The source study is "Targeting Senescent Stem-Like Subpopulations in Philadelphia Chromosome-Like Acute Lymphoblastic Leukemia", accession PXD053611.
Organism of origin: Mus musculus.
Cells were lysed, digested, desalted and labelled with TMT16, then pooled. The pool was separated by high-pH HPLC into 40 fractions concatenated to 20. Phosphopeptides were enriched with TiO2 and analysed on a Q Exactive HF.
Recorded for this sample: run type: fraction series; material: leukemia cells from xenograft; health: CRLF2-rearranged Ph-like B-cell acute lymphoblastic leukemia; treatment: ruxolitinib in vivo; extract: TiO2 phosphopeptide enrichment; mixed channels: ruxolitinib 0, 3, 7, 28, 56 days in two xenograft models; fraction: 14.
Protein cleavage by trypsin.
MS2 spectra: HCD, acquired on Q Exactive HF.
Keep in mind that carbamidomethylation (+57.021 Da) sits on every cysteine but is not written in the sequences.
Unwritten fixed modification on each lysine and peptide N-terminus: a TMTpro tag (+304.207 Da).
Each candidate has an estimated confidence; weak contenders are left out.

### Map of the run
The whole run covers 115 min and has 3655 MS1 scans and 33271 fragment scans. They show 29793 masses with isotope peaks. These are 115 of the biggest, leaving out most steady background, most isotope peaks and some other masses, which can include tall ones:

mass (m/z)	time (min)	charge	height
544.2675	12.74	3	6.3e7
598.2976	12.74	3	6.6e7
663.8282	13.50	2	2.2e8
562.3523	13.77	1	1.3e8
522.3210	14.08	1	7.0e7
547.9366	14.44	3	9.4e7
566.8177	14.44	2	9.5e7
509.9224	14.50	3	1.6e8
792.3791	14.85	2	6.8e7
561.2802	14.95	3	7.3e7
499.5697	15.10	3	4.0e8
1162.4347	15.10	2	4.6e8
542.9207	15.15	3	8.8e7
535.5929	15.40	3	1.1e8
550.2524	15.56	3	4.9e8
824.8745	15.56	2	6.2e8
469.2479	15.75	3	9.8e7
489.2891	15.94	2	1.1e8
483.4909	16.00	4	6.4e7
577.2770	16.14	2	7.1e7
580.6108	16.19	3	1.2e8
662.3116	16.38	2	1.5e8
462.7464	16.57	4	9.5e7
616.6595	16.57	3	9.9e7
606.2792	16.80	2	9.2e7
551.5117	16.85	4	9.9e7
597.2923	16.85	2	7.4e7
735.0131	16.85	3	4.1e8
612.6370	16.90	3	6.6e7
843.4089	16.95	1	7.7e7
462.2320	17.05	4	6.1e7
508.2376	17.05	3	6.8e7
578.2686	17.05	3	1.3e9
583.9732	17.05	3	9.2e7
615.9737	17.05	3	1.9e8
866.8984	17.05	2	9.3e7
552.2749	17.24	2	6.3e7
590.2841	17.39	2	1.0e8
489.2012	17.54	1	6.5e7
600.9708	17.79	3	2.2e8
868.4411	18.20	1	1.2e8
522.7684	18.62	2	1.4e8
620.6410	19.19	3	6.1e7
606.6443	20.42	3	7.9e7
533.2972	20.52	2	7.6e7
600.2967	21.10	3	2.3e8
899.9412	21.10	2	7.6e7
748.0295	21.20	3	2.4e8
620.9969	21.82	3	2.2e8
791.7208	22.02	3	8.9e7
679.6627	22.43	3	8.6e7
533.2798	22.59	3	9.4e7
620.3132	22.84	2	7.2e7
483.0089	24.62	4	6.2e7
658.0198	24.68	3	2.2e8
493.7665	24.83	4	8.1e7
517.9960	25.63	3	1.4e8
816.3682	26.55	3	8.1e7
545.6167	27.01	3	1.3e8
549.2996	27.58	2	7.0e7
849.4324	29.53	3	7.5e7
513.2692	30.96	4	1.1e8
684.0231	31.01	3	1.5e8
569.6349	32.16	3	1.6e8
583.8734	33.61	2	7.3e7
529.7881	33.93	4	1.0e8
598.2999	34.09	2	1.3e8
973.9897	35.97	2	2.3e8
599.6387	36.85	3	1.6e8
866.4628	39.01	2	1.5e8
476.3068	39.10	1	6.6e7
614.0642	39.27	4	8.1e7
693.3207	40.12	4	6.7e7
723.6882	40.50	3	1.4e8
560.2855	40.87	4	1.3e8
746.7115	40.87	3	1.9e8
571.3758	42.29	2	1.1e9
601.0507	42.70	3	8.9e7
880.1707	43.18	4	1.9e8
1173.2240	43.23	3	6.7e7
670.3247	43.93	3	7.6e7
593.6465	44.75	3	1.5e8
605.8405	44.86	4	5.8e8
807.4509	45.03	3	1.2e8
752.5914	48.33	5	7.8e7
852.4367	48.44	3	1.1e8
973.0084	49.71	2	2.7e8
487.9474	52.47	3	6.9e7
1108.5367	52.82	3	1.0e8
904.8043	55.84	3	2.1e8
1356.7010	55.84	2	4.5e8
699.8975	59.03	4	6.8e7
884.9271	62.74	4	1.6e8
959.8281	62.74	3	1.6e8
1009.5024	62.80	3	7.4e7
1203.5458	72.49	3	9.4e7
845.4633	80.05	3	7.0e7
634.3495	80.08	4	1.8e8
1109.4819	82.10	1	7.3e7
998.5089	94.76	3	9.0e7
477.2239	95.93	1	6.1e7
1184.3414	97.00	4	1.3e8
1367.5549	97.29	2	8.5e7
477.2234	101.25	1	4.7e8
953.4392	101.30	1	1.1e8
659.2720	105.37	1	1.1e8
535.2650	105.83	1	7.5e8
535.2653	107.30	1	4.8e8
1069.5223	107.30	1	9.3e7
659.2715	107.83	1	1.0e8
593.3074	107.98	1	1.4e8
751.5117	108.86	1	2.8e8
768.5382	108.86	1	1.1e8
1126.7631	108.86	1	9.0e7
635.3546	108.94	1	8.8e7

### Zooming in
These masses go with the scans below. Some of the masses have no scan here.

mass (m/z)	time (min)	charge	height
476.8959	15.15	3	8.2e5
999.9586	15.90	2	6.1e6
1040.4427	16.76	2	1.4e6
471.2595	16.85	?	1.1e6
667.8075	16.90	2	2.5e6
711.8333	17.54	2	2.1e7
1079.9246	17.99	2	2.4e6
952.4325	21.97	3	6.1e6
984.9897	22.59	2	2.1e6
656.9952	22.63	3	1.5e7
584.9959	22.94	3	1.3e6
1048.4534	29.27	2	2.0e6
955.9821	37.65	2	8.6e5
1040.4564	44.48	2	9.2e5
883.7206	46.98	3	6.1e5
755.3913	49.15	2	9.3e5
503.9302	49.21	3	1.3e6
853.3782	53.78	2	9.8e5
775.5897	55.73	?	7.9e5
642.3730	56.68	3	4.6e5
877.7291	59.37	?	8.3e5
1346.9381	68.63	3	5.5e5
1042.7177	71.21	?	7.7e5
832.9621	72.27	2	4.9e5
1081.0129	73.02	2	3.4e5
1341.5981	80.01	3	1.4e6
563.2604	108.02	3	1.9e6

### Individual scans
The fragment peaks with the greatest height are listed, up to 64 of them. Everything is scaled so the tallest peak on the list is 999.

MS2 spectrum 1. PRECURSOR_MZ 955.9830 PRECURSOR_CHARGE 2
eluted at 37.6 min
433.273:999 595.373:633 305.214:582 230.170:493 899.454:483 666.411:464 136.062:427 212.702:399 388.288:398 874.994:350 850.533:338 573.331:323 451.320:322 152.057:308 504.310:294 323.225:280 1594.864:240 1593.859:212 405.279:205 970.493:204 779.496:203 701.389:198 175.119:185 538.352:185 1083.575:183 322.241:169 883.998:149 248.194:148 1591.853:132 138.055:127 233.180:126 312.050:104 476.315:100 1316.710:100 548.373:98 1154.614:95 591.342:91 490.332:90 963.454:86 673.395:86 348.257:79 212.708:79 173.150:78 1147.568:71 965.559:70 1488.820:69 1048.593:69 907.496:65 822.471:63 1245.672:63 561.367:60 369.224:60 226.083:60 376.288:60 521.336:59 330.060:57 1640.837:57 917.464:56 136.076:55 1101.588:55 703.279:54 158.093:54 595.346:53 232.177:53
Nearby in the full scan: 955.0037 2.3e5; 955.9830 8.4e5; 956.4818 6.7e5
Proposed peptides:
1. QAS[+79.9663]QM[+15.9949]DALAGKS (confidence 0.99)
Annotation: b1 = 433.27, y3 = 595.37, cleaved tag = 305.21, y4 = 666.41, y6 = 850.53, b3-H3PO4 = 573.33, b2 = 504.31, a1 = 405.28, y5 = 779.50, b4-H3PO4 = 701.39, y2 = 538.35, a2 = 476.32, b6-H3PO4 = 963.45, b8-H3PO4 = 1147.57, y7 = 965.56, y8-CH4SO = 1048.59, int(AGK) = 561.37

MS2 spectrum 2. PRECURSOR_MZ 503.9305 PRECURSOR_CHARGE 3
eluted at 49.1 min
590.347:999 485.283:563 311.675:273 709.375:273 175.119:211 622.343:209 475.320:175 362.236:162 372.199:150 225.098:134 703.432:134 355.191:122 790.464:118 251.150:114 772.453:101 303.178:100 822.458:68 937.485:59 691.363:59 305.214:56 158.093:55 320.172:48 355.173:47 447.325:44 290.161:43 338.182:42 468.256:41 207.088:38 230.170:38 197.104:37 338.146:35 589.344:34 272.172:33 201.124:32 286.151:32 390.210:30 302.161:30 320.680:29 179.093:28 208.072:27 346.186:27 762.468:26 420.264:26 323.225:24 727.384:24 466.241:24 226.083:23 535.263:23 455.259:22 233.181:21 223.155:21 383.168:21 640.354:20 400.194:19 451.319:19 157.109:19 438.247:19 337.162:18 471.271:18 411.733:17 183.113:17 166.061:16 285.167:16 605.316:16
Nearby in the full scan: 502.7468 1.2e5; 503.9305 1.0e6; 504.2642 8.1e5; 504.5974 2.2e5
Proposed peptides:
1. GLDISHIS[+79.9663]QR (confidence 0.95)
Annotation: b3 = 590.35, y4-H3PO4 = 485.28, y5-H3PO4^2 = 311.68, y6-H3PO4 = 709.38, y1 = 175.12, y5-H3PO4 = 622.34, b2 = 475.32, b1 = 362.24, y3-H3PO4 = 372.20, int(SH) = 225.10, b4 = 703.43, y6-H3PO4^2 = 355.19, b5 = 790.46, int(HI) = 251.15, b5-H2O = 772.45, y2 = 303.18, y7-H3PO4 = 822.46, y8-H3PO4 = 937.49, cleaved tag = 305.21, y1-NH3 = 158.09, int(ISH-H2O) = 320.17, a2 = 447.33, int(ISH) = 338.18, int(SH-H2O) = 207.09, int(SH-CO) = 197.10, int(IS) = 201.12, y2-NH3 = 286.15, a5 = 762.47, b6-H2O^2 = 455.26, int(HI-CO) = 223.16, y1-H2O = 157.11, prec-H3PO4^3 = 471.27, y7-H3PO4^2 = 411.73, int(IS-H2O) = 183.11, y2-H2O = 285.17

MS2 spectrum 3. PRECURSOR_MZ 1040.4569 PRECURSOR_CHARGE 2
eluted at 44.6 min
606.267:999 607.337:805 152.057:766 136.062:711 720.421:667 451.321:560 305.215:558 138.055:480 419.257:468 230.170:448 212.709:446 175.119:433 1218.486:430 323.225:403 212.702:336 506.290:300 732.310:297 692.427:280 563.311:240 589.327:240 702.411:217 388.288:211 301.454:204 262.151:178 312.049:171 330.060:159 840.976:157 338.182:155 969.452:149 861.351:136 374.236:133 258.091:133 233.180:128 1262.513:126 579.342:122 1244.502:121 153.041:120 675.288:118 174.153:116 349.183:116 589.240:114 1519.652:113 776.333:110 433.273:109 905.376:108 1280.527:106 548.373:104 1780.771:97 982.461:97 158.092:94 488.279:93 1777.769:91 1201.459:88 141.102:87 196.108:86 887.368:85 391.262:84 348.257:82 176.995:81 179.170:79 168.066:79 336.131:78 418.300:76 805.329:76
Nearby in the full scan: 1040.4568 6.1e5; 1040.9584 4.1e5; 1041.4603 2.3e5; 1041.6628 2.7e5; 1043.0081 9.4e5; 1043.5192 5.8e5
Proposed peptides:
1. NSTLPMEETS[+79.9663]PCSSR (confidence 0.95)
Annotation: y5 = 606.27, b3 = 607.34, b4 = 720.42, cleaved tag = 305.22, b1 = 419.26, y1 = 175.12, b2 = 506.29, a4 = 692.43, b3-H2O = 589.33, b4-H2O = 702.41, y2 = 262.15, y11-H3PO4 = 1262.51, a3 = 579.34, y6-H3PO4 = 675.29, y3 = 349.18, y5-NH3 = 589.24, y7-H3PO4 = 776.33, y8-H3PO4 = 905.38, y1-NH3 = 158.09, b2-H2O = 488.28, a1 = 391.26

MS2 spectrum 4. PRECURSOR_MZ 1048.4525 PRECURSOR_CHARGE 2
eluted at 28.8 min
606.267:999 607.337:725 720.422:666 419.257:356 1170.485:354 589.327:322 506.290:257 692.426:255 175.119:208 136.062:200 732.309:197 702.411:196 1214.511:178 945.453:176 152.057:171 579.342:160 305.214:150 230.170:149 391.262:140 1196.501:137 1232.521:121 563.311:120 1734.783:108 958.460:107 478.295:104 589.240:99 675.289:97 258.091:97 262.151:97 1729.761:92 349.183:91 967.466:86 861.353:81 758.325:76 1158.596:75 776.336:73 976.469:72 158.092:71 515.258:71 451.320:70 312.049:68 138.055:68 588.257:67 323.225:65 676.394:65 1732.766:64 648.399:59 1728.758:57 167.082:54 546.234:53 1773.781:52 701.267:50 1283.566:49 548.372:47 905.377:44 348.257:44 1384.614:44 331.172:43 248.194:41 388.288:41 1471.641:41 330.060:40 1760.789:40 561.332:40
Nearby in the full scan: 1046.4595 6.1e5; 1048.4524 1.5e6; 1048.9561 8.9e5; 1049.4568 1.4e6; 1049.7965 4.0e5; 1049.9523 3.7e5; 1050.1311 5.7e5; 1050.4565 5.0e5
Compared with scan 3, the neutral mass is about 15.99 Da heavier. Recurring here: scan 3's b1, b2, b3, b4, y1, y2, y3 and y5.
Proposed peptides:
1. NSTLPM[+15.9949]EETS[+79.9663]PCSSR (confidence 0.98)
Annotation: y5 = 606.27, b3 = 607.34, b4 = 720.42, b1 = 419.26, b3-H2O = 589.33, b2 = 506.29, a4 = 692.43, y1 = 175.12, b4-H2O = 702.41, a3 = 579.34, cleaved tag = 305.21, a1 = 391.26, a2 = 478.30, y5-NH3 = 589.24, y6-H3PO4 = 675.29, int(PC) = 258.09, y2 = 262.15, y3 = 349.18, b8-CH4SO = 1158.60, y7-H3PO4 = 776.34, y1-NH3 = 158.09, y5-H2O = 588.26, y8-H3PO4 = 905.38, y3-H2O = 331.17

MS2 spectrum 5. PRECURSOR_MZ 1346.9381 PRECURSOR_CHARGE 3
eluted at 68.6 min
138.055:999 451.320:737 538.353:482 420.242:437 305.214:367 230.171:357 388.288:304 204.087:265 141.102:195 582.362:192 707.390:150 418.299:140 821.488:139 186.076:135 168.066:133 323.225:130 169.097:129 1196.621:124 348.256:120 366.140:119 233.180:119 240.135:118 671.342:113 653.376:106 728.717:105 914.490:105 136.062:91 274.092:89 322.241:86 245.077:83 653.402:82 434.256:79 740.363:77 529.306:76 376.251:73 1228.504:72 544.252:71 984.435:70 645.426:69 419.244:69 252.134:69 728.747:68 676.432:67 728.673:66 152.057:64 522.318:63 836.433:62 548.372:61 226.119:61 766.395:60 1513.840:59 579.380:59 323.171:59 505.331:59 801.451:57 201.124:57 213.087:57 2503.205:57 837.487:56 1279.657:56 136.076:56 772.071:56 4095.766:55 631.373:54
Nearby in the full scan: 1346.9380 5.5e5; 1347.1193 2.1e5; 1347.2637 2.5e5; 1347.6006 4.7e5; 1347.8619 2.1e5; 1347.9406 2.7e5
Proposed peptides:
1. DHNS[+79.9663]EDEDEDKYADDIDM[+15.9949]PGQNFDSK selected as M+1 (confidence 0.85)
Annotation: y1 = 451.32, y2 = 538.35, b1 = 420.24, cleaved tag = 305.21, y8 = 1196.62, b3 = 671.34, y3 = 653.38, y5 = 914.49, b4-H3PO4 = 740.36, a2 = 529.31, b8-H3PO4 = 1228.50, int(PGQNF) = 544.25, b6-H3PO4 = 984.44, y9-CH4SO = 1279.66, imm. Y = 136.08

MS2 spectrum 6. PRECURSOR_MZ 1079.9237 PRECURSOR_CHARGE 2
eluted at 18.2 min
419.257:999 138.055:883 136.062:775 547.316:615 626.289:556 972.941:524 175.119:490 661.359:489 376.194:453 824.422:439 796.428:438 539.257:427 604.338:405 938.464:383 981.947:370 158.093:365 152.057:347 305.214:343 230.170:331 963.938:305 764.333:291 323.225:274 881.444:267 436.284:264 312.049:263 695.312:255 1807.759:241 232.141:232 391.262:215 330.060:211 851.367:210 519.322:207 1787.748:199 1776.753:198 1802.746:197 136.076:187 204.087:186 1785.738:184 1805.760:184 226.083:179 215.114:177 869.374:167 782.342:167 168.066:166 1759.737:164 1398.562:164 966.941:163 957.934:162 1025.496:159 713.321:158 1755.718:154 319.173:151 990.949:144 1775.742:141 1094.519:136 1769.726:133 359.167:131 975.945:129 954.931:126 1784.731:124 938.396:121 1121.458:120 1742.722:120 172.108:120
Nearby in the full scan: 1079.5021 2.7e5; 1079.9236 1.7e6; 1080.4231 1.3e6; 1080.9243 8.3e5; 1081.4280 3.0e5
Proposed peptides:
1. NQGGYGGSS[+79.9663]SS[+79.9663]SSYGSGR (confidence 0.45)
2. NQGGYGGSS[+79.9663]SSS[+79.9663]SYGSGR (confidence 0.35)
3. NQGGYGGSS[+79.9663]SSSS[+79.9663]YGSGR (confidence 0.05)
The doubt is over which residue is modified.
Annotation, taking the likeliest candidate: b1 = 419.26, b2 = 547.32, y6 = 626.29, y1 = 175.12, b4 = 661.36, y4 = 376.19, b5 = 824.42, a5 = 796.43, y5 = 539.26, b3 = 604.34, b7 = 938.46, y1-NH3 = 158.09, cleaved tag = 305.21, b6 = 881.44, y7-H2O = 695.31, y2 = 232.14, a1 = 391.26, a2 = 519.32, imm. Y = 136.08, y2-NH3 = 215.11, y9-H3PO4 = 869.37, y8-H3PO4 = 782.34, b8 = 1025.50, y7 = 713.32, y3 = 319.17, b9-H3PO4 = 1094.52, y4-NH3 = 359.17

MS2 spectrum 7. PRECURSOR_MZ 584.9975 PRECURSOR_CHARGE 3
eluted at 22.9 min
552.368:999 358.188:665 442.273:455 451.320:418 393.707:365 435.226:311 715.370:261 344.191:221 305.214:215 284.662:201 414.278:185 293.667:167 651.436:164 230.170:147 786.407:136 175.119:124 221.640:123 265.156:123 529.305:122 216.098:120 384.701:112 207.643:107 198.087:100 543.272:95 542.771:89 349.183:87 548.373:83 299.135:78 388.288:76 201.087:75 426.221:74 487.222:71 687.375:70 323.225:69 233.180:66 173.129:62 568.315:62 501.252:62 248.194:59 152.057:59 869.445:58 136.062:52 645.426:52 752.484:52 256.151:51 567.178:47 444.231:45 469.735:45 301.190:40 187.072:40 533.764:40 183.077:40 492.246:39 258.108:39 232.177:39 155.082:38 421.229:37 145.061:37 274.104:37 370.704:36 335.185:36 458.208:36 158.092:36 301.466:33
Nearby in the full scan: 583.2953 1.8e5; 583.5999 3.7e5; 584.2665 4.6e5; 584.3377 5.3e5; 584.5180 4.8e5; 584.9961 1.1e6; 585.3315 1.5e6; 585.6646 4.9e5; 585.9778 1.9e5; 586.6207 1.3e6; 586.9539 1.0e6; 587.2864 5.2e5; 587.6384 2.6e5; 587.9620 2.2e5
Proposed peptides:
1. HSGEATNTVTK (confidence 0.99)
Annotation: y2 = 552.37, b4^2 = 358.19, b1 = 442.27, y1 = 451.32, b5^2 = 393.71, b6-H2O^2 = 435.23, b4 = 715.37, cleaved tag = 305.21, b3-H2O^2 = 284.66, a1 = 414.28, b3^2 = 293.67, y3 = 651.44, b5 = 786.41, b1^2 = 221.64, b2^2 = 265.16, b2 = 529.31, int(TN) = 216.10, b5-H2O^2 = 384.70, int(TN-H2O) = 198.09, b8-H2O^2 13C = 543.27, b8-H2O^2 = 542.77, b4-H2O^2 = 349.18, int(EA) = 201.09, a4 = 687.38, b3-H2O = 568.32, b7^2 = 501.25, b6-H2O = 869.45, y4 = 752.48, b2-H2O^2 = 256.15, b6^2 = 444.23, int(GE) = 187.07, int(EA-H2O) = 183.08, b7-H2O^2 = 492.25, int(GEA) = 258.11, int(SG) = 145.06, int(SGE) = 274.10

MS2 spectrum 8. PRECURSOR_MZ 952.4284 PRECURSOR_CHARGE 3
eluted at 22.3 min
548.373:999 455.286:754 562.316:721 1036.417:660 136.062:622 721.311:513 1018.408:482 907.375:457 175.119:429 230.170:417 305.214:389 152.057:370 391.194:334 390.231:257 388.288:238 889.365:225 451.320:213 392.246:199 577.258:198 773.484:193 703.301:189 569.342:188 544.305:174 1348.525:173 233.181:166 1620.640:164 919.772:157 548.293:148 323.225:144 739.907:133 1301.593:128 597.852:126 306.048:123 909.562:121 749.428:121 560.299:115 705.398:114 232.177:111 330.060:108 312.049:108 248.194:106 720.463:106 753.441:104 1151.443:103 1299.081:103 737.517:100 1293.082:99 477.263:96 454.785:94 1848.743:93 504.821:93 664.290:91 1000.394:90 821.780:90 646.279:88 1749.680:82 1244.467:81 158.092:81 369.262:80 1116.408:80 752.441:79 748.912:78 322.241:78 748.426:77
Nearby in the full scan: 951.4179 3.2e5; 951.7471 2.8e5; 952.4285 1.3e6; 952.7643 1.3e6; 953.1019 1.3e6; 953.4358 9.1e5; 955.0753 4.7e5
Proposed peptides:
1. KGDVEGSQS[+79.9663]QDEGEGSGESER (confidence 0.90)
Annotation: b3^2 = 455.29, y10 = 1036.42, y7 = 721.31, y10-H2O = 1018.41, y9 = 907.38, y1 = 175.12, cleaved tag = 305.21, y3 = 391.19, y9-H2O = 889.37, y5 = 577.26, y7-H2O = 703.30, b5^2 = 569.34, y13-H3PO4 = 1348.53, y16-H3PO4 = 1620.64, prec-H3PO4^3 = 919.77, b9-H3PO4^2 = 739.91, b6^2 = 597.85, b3 = 909.56, b8^2 = 705.40, y11 = 1151.44, b1 = 737.52, y18-H3PO4 = 1848.74, b4^2 = 504.82, y6 = 664.29, y6-H2O = 646.28, y17-H3PO4 = 1749.68, y1-NH3 = 158.09, b1^2 = 369.26

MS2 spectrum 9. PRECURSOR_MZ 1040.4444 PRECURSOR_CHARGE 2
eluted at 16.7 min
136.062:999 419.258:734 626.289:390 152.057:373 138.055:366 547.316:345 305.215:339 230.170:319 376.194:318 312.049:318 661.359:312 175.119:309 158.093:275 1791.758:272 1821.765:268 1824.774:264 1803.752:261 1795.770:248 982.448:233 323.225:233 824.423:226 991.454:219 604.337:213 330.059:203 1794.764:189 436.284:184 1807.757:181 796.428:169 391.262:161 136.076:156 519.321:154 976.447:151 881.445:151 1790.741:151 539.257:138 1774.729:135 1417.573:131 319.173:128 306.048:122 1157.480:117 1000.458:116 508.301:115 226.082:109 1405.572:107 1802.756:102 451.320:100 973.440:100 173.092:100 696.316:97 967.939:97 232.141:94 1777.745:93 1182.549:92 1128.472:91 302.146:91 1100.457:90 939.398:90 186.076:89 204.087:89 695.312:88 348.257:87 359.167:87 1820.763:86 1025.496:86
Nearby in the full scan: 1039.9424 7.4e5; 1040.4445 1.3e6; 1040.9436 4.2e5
Proposed peptides:
1. NQGGYGGSSSSS[+79.9663]SYGSGR selected as M+1 (confidence 0.85)
2. NQGGYGGSSSSSS[+79.9663]YGSGR selected as M+1 (confidence 0.05)
The doubt is over which residue is modified.
Annotation, taking the likeliest candidate: b1 = 419.26, y6 = 626.29, b2 = 547.32, cleaved tag = 305.22, y4 = 376.19, b4 = 661.36, y1 = 175.12, y1-NH3 = 158.09, b5 = 824.42, b3 = 604.34, a5 = 796.43, a1 = 391.26, imm. Y = 136.08, a2 = 519.32, b6 = 881.45, y5 = 539.26, y3 = 319.17, y13-H3PO4 = 1157.48, y7-H3PO4 13C = 696.32, y2 = 232.14, y3-NH3 = 302.15, y12-H3PO4 = 1100.46, y7-H3PO4 = 695.31, y4-NH3 = 359.17, b8 = 1025.50

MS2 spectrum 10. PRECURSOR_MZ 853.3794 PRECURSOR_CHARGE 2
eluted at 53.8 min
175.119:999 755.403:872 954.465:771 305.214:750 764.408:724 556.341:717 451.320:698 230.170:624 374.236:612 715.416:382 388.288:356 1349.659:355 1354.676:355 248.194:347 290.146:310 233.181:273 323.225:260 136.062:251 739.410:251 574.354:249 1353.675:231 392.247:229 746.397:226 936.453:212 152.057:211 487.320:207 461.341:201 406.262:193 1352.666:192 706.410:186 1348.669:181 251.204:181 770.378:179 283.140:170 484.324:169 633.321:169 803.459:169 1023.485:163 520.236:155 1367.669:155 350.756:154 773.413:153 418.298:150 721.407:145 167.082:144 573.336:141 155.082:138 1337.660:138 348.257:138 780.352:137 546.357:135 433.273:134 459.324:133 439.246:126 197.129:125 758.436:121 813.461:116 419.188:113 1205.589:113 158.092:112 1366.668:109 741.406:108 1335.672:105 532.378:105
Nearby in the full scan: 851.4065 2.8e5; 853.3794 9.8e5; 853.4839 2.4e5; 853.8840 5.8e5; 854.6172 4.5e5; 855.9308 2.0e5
Proposed peptides:
1. S[+79.9663]LSPS[+79.9663]HLTEDR (confidence 0.50)
2. S[+79.9663]LS[+79.9663]PSHLTEDR (confidence 0.40)
3. SLS[+79.9663]PS[+79.9663]HLTEDR (confidence 0.05)
The doubt is over which residue is modified.
Annotation, taking the likeliest candidate: y1 = 175.12, cleaved tag = 305.21, y2 = 290.15, b3-H3PO4 = 574.35, y8-H3PO4 = 936.45, b2-H3PO4 = 487.32, y6 = 770.38, y5 = 633.32, y9-H3PO4 = 1023.49, y4 = 520.24, y3 = 419.19, y1-NH3 = 158.09

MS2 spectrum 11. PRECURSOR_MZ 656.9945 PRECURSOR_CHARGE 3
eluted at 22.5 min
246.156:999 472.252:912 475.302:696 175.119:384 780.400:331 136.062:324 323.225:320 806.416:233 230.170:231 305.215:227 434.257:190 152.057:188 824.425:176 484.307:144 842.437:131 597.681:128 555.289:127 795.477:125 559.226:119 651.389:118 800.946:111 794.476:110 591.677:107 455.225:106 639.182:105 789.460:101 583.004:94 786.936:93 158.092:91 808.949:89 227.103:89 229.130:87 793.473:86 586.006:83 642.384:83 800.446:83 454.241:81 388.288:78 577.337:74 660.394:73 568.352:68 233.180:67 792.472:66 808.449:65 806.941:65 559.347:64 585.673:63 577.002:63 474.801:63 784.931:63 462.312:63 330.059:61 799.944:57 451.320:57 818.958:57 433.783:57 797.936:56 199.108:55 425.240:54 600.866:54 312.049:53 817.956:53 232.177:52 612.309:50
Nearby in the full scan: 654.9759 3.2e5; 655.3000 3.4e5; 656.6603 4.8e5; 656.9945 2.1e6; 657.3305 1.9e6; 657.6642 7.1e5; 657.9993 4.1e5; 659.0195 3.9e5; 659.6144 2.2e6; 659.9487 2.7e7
Proposed peptides:
1. EKT[+79.9663]PATT[+79.9663]PEAR (confidence 0.95)
Annotation: y2 = 246.16, y4 = 472.25, b3-H3PO4^2 = 475.30, y1 = 175.12, cleaved tag = 305.22, b1 = 434.26, y8-H3PO4 = 824.43, y5-H3PO4 = 555.29, y4-NH3 = 455.23, y1-NH3 = 158.09, int(PE) = 227.10, y2-NH3 = 229.13, y4-H2O = 454.24, b5-H3PO4^2 = 559.35, b2^2 = 433.78, int(PE-CO) = 199.11

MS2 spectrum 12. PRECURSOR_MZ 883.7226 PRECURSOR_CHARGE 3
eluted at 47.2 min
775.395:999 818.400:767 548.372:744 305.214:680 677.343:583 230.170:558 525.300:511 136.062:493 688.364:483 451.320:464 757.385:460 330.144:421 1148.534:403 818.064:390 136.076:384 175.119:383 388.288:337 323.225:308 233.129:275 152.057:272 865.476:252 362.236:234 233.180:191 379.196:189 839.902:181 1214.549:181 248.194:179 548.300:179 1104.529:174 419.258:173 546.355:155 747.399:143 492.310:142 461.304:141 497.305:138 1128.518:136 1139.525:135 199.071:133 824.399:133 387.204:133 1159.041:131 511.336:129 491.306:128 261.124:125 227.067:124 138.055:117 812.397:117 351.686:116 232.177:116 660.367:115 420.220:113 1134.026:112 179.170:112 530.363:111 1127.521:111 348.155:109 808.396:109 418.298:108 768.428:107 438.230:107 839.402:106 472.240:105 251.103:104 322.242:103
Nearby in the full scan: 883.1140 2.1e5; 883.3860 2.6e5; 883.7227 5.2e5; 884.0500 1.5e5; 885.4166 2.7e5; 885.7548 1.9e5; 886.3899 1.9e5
Proposed peptides:
1. GYYSPYS[+79.9663]VSGSGSTAGS[+79.9663]RTGSR selected as M+1 (confidence 0.20)
2. GYYSPYSVSGSGS[+79.9663]TAGS[+79.9663]RTGSR selected as M+1 (confidence 0.05)
3. GYYSPYSVSGS[+79.9663]GSTAGS[+79.9663]RTGSR selected as M+1 (confidence 0.05)
4. GYYSPYSVS[+79.9663]GSGSTAGS[+79.9663]RTGSR selected as M+1 (confidence 0.05)
The doubt is over which residue is modified.
Annotation, taking the likeliest candidate: b4 = 775.40, cleaved tag = 305.21, b2 = 525.30, b3 = 688.36, b4-H2O = 757.39, int(YSP-H2O) = 330.14, imm. Y = 136.08, y1 = 175.12, b1 = 362.24, b7-H3PO4 = 1104.53, a4 = 747.40, a2 = 497.31, y8-H3PO4^2 = 387.20, y7-H3PO4^2 = 351.69, a3 = 660.37, y4 = 420.22, int(YSP) = 348.16

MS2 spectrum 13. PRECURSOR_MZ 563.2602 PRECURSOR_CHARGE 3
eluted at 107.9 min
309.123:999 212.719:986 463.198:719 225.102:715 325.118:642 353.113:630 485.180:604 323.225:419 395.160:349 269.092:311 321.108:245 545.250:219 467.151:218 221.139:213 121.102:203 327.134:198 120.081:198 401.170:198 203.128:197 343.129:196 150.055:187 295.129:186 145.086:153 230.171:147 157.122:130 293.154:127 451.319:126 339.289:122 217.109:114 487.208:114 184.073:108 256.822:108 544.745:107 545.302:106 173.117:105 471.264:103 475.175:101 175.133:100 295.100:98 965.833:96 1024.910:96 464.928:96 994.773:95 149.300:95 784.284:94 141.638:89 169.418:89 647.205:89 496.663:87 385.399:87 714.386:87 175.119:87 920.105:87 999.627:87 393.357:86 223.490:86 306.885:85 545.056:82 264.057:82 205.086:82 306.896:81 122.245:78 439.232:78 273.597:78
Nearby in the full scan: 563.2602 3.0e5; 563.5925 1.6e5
Proposed peptides: unidentified

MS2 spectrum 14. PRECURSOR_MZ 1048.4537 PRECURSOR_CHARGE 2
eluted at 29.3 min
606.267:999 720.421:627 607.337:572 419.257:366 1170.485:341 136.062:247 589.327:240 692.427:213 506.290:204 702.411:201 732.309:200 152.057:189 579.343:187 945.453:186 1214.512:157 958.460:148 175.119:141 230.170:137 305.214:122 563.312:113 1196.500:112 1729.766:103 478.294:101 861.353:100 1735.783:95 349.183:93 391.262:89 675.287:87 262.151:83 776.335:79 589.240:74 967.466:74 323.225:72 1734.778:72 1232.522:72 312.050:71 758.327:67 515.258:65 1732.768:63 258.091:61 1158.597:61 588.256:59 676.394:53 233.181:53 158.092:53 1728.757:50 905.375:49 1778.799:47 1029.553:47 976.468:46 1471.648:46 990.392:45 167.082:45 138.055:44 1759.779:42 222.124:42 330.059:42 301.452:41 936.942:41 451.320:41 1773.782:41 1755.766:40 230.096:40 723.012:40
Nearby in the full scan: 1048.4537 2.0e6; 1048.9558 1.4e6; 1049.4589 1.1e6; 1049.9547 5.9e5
Same precursor as scan 4 and at about the same time. Shared peaks include scan 4's b1, b2, b3, b4, y1, y2, y3 and y5.
Proposed peptides:
1. NSTLPM[+15.9949]EETS[+79.9663]PCSSR (confidence 0.98)
Annotation: y5 = 606.27, b4 = 720.42, b3 = 607.34, b1 = 419.26, b3-H2O = 589.33, a4 = 692.43, b2 = 506.29, b4-H2O = 702.41, a3 = 579.34, y1 = 175.12, cleaved tag = 305.21, a2 = 478.29, y3 = 349.18, a1 = 391.26, y6-H3PO4 = 675.29, y2 = 262.15, y7-H3PO4 = 776.34, y5-NH3 = 589.24, int(PC) = 258.09, b8-CH4SO = 1158.60, y5-H2O = 588.26, y1-NH3 = 158.09, y8-H3PO4 = 905.38, b7-CH4SO = 1029.55, int(PC-CO) = 230.10

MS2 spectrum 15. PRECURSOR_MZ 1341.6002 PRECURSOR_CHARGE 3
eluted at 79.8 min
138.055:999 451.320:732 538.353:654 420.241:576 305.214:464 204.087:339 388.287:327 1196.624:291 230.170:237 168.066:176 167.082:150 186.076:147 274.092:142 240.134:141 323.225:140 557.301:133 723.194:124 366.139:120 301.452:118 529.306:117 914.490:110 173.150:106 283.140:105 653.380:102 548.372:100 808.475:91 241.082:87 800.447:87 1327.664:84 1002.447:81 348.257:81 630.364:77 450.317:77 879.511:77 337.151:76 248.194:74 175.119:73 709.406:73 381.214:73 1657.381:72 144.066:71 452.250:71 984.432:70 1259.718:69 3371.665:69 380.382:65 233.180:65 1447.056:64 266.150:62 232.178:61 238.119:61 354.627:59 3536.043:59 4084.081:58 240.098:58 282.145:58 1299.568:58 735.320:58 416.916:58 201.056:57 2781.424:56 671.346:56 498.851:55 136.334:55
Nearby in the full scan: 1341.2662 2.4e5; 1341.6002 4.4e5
Proposed peptides:
1. DHNSEDEDEDKY[+79.9663]ADDIDMPGQNFDSK selected as M+1 (confidence 0.45)
2. DHNS[+79.9663]EDEDEDKYADDIDMPGQNFDSK selected as M+1 (confidence 0.40)
The doubt is over which residue is modified.
Annotation, taking the likeliest candidate: y1 = 451.32, y2 = 538.35, b1 = 420.24, cleaved tag = 305.21, y8 = 1196.62, b2 = 557.30, a2 = 529.31, y5 = 914.49, int(PGQ) = 283.14, y3 = 653.38, y4 = 800.45, y9 = 1327.66, b6 = 1002.45, b6-H2O = 984.43, b3 = 671.35

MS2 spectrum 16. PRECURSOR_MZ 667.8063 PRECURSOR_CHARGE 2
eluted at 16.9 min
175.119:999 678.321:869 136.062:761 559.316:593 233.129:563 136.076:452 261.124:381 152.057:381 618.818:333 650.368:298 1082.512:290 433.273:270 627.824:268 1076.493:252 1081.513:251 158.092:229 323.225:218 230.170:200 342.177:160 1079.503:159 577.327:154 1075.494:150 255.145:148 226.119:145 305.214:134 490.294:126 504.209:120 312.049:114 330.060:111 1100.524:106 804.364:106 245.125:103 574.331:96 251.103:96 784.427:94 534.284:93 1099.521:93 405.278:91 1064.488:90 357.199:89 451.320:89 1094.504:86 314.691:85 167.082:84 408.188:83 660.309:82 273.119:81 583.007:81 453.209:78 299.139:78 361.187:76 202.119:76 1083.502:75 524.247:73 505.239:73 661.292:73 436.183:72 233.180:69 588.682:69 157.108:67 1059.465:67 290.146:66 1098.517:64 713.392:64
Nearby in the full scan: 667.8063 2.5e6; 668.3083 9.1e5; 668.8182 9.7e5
Proposed peptides:
1. QGS[+79.9663]PGAYDR (confidence 0.99)
Annotation: y1 = 175.12, y6 = 678.32, b3-H3PO4 = 559.32, imm. Y = 136.08, prec-H3PO4^2 = 618.82, b1 = 433.27, y1-NH3 = 158.09, int(PGA) = 226.12, cleaved tag = 305.21, b2 = 490.29, int(PGAYD) = 504.21, y8-H3PO4 = 804.36, b6-H3PO4 = 784.43, a1 = 405.28, y6-H2O = 660.31, y2-NH3 = 273.12, y3 = 453.21, y4 = 524.25, y6-NH3 = 661.29, y3-NH3 = 436.18, y1-H2O = 157.11, y2 = 290.15, b5-H3PO4 = 713.39

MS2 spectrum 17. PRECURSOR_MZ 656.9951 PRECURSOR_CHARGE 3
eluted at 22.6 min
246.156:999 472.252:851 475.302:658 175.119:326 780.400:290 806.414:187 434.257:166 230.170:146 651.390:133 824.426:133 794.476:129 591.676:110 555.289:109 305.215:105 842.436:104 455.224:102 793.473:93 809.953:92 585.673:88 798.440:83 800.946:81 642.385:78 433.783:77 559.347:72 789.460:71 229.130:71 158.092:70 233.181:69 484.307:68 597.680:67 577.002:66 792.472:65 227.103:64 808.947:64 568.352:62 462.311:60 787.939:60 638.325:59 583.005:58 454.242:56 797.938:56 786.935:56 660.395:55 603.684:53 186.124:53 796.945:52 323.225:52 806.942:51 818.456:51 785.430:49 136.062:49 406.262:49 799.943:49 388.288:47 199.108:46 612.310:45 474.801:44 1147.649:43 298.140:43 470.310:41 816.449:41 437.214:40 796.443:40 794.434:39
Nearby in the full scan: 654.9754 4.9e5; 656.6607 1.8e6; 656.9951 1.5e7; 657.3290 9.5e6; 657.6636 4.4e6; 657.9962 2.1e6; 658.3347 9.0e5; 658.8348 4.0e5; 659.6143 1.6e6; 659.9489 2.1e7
The same precursor as scan 11 and at about the same time. The peaks in common include that scan's b1, b2^2, y1, y2 and y4.
Proposed peptides:
1. EKT[+79.9663]PATT[+79.9663]PEAR (confidence 0.95)
2. EKT[+79.9663]PAT[+79.9663]TPEAR (confidence 0.05)
The doubt is over which residue is modified.
Annotation, taking the likeliest candidate: y2 = 246.16, y4 = 472.25, b3-H3PO4^2 = 475.30, y1 = 175.12, b1 = 434.26, y8-H3PO4 = 824.43, y5-H3PO4 = 555.29, cleaved tag = 305.22, y4-NH3 = 455.22, b2^2 = 433.78, b5-H3PO4^2 = 559.35, y2-NH3 = 229.13, y1-NH3 = 158.09, int(PE) = 227.10, y4-H2O = 454.24, a1 = 406.26, int(PE-CO) = 199.11, int(PEA) = 298.14

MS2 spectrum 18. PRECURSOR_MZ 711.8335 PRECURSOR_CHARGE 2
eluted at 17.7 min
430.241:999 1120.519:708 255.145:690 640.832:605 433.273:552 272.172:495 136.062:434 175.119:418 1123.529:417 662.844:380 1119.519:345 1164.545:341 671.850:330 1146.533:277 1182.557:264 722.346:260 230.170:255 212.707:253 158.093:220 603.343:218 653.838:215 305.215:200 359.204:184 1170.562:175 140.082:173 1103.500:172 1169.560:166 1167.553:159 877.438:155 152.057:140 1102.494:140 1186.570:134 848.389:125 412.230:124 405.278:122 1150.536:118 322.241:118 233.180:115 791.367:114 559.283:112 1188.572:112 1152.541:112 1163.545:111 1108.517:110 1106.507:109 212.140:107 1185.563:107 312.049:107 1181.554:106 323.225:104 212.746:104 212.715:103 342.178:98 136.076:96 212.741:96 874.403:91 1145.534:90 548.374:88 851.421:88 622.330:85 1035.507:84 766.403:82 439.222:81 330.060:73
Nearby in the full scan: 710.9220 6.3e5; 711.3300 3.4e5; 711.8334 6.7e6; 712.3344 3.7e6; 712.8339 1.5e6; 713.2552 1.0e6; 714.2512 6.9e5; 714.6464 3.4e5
Proposed peptides:
1. QTS[+79.9663]YEASPR (confidence 0.90)
2. QT[+79.9663]SYEASPR (confidence 0.05)
The doubt is over which residue is modified.
Annotation, taking the likeliest candidate: y4 = 430.24, y2-NH3 = 255.15, b1 = 433.27, y2 = 272.17, y1 = 175.12, prec-H3PO4^2 = 662.84, y6 = 722.35, y1-NH3 = 158.09, b3-H3PO4 = 603.34, cleaved tag = 305.22, y3 = 359.20, y4-H2O = 412.23, a1 = 405.28, y7-H3PO4 = 791.37, y5 = 559.28, y3-NH3 = 342.18, imm. Y = 136.08, b4-H3PO4 = 766.40

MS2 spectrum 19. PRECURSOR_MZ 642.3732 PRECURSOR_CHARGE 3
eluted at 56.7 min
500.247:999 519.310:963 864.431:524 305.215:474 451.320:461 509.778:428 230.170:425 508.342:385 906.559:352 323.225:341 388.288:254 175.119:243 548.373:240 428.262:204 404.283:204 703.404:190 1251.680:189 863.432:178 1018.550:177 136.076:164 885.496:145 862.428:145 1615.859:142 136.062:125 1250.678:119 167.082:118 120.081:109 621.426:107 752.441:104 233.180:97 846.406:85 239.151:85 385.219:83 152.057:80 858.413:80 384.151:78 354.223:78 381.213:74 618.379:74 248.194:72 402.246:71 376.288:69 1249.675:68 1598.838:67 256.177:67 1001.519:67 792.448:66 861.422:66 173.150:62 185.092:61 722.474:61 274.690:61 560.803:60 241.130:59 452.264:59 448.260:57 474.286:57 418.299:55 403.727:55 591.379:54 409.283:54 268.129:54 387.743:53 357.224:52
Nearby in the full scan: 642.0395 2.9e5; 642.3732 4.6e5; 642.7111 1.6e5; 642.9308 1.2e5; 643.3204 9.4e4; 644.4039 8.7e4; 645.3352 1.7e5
Proposed peptides:
1. VDVREDPSTLGK selected as M+1 (confidence 0.99)
Annotation: int(DVRE) = 500.25, b2 = 519.31, cleaved tag = 305.22, y1 = 451.32, b6^2 = 509.78, y2 = 508.34, y6 = 906.56, b1 = 404.28, y10^2 = 703.40, b6 = 1018.55, y3 = 621.43, int(VRE) = 385.22, b3 = 618.38, a1 = 376.29, b6-NH3 = 1001.52, y4 = 722.47, b5^2 = 452.26, b4^2 = 387.74

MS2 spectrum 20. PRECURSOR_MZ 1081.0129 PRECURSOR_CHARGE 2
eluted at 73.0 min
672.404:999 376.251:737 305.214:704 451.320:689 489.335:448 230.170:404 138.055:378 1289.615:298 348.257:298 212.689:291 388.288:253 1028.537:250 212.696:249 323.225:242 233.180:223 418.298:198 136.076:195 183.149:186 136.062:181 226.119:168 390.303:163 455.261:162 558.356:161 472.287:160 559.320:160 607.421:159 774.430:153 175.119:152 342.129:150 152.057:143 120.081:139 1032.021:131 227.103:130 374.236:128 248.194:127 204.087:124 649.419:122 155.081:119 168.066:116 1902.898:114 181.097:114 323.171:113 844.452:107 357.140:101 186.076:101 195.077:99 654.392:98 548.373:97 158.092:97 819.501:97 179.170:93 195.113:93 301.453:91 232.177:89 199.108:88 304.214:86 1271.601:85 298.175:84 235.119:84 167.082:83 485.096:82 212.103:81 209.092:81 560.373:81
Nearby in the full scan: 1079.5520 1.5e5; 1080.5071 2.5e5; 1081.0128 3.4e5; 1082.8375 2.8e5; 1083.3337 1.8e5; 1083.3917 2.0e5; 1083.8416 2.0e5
Proposed peptides:
1. ALS[+79.9663]TDCTPSGDLSPLSR (confidence 0.80)
2. ALST[+79.9663]DCTPSGDLSPLSR (confidence 0.20)
The doubt is over which residue is modified.
Annotation, taking the likeliest candidate: y6 = 672.40, b1 = 376.25, cleaved tag = 305.21, b2 = 489.34, y12 = 1289.62, a1 = 348.26, y10 = 1028.54, y4-NH3 = 455.26, b3-H3PO4 = 558.36, y4 = 472.29, y5 = 559.32, b5-H3PO4 = 774.43, y1 = 175.12, prec-H3PO4^2 = 1032.02, y8 = 844.45, int(PSGD) = 357.14, y6-H2O = 654.39, y1-NH3 = 158.09, y12-H2O = 1271.60, int(LSP) = 298.18

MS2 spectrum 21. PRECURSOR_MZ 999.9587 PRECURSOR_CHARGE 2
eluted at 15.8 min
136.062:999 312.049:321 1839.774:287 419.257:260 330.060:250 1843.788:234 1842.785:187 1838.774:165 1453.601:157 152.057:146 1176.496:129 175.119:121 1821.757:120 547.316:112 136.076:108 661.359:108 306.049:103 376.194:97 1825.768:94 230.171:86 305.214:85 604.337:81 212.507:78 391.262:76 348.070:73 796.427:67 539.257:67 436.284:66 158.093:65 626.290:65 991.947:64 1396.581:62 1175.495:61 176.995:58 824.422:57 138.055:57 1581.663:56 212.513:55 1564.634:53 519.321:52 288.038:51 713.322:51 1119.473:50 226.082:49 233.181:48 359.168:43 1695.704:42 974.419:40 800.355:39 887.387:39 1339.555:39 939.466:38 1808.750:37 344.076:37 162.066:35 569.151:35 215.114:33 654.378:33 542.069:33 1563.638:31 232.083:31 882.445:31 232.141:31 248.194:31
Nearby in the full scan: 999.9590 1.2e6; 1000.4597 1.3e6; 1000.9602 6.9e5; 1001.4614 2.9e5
Proposed peptides:
1. NQGGYGGSSSSSSYGSGR (confidence 0.99)
Annotation: b1 = 419.26, y1 = 175.12, b2 = 547.32, imm. Y = 136.08, b4 = 661.36, y4 = 376.19, cleaved tag = 305.21, b3 = 604.34, a1 = 391.26, a5 = 796.43, y5 = 539.26, y1-NH3 = 158.09, y6 = 626.29, y13 = 1175.50, b5 = 824.42, y17-NH3 13C = 1564.63, a2 = 519.32, y7 = 713.32, y4-NH3 = 359.17, y10 = 974.42, y8 = 800.36, y9 = 887.39, y2-NH3 = 215.11, y17-NH3 = 1563.64, y2 = 232.14

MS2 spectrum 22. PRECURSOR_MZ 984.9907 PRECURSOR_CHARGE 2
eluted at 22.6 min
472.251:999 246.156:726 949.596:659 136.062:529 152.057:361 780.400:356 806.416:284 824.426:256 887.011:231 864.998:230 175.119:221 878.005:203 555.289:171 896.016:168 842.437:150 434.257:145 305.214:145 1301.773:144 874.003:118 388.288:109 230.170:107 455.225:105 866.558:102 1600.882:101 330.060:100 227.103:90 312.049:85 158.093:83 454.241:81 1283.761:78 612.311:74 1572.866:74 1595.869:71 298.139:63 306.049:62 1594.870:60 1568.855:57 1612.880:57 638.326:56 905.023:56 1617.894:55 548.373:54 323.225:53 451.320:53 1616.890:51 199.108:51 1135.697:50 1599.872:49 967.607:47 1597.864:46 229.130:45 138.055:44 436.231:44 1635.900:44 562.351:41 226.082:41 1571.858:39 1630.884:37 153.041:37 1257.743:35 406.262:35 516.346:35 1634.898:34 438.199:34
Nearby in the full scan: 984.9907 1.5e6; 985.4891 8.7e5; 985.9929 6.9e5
Same neutral mass as scan 17, in a different charge state and at about the same time. A modification may sit on another residue here, which would move the fragments between the two sites. Recurring here: scan 17's b1, y1, y2 and y4.
Proposed peptides:
1. EKTPAT[+79.9663]T[+79.9663]PEAR (confidence 0.50)
2. EKT[+79.9663]PATT[+79.9663]PEAR (confidence 0.45)
The doubt is over which residue is modified.
Annotation, taking the likeliest candidate: y4 = 472.25, y2 = 246.16, b3-H2O = 949.60, y1 = 175.12, y5-H3PO4 = 555.29, b1 = 434.26, cleaved tag = 305.21, y4-NH3 = 455.23, b2 = 866.56, y1-NH3 = 158.09, y4-H2O = 454.24, int(PEA) = 298.14, b5 = 1135.70, b3 = 967.61, y2-NH3 = 229.13, a1 = 406.26

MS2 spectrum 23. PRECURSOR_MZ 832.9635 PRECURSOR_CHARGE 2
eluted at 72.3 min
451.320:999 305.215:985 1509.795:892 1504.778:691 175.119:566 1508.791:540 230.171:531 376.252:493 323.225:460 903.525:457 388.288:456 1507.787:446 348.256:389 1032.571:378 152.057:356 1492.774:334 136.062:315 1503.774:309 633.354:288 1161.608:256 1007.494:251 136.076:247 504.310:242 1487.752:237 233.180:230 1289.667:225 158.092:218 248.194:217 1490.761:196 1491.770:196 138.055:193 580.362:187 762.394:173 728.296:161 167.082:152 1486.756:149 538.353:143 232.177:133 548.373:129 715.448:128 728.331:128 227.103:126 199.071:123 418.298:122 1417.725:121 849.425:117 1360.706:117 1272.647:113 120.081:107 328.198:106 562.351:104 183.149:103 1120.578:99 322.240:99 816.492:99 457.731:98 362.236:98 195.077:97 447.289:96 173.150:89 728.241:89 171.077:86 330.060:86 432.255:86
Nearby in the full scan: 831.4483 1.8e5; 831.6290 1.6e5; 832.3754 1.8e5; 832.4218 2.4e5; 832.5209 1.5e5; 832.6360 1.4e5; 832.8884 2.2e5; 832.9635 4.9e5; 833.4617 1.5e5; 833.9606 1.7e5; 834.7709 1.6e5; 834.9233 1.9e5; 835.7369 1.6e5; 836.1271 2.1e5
Proposed peptides:
1. AQEESTGLLSGLR (confidence 0.99)
Annotation: cleaved tag = 305.22, y1 = 175.12, b1 = 376.25, y9 = 903.53, a1 = 348.26, y10 = 1032.57, b3 = 633.35, y11 = 1161.61, b7 = 1007.49, b2 = 504.31, y12 = 1289.67, y1-NH3 = 158.09, b4 = 762.39, y7 = 715.45, b5 = 849.43, y12-NH3 = 1272.65, y3-NH3 = 328.20, b8 = 1120.58, y8 = 816.49, y4 = 432.26

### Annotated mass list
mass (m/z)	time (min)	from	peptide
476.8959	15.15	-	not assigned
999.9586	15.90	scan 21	NQGGYGGSSSSSSYGSGR
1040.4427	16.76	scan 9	NQGGYGGSSSSS[+79.9663]SYGSGR selected as M+1 (site uncertain)
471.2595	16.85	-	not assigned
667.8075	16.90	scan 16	QGS[+79.9663]PGAYDR
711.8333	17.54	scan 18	QTS[+79.9663]YEASPR (site uncertain)
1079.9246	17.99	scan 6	NQGGYGGSS[+79.9663]SS[+79.9663]SSYGSGR (site uncertain)
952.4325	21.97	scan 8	KGDVEGSQS[+79.9663]QDEGEGSGESER
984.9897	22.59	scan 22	EKTPAT[+79.9663]T[+79.9663]PEAR (site uncertain)
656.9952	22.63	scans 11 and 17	EKT[+79.9663]PATT[+79.9663]PEAR
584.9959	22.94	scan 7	HSGEATNTVTK
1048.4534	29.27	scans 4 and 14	NSTLPM[+15.9949]EETS[+79.9663]PCSSR
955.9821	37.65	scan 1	QAS[+79.9663]QM[+15.9949]DALAGKS
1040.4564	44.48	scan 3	NSTLPMEETS[+79.9663]PCSSR
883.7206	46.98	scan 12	GYYSPYS[+79.9663]VSGSGSTAGS[+79.9663]RTGSR selected as M+1 (only a guess)
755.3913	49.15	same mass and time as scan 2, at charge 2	GLDISHIS[+79.9663]QR
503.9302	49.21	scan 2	GLDISHIS[+79.9663]QR
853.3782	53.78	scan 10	S[+79.9663]LSPS[+79.9663]HLTEDR (site uncertain)
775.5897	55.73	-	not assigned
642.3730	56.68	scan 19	VDVREDPSTLGK selected as M+1
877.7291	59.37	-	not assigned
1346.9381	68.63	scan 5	DHNS[+79.9663]EDEDEDKYADDIDM[+15.9949]PGQNFDSK selected as M+1
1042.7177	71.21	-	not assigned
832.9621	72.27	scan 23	AQEESTGLLSGLR
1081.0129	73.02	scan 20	ALS[+79.9663]TDCTPSGDLSPLSR (site uncertain)
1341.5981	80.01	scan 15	DHNSEDEDEDKY[+79.9663]ADDIDMPGQNFDSK selected as M+1 (site uncertain)
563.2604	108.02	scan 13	not assigned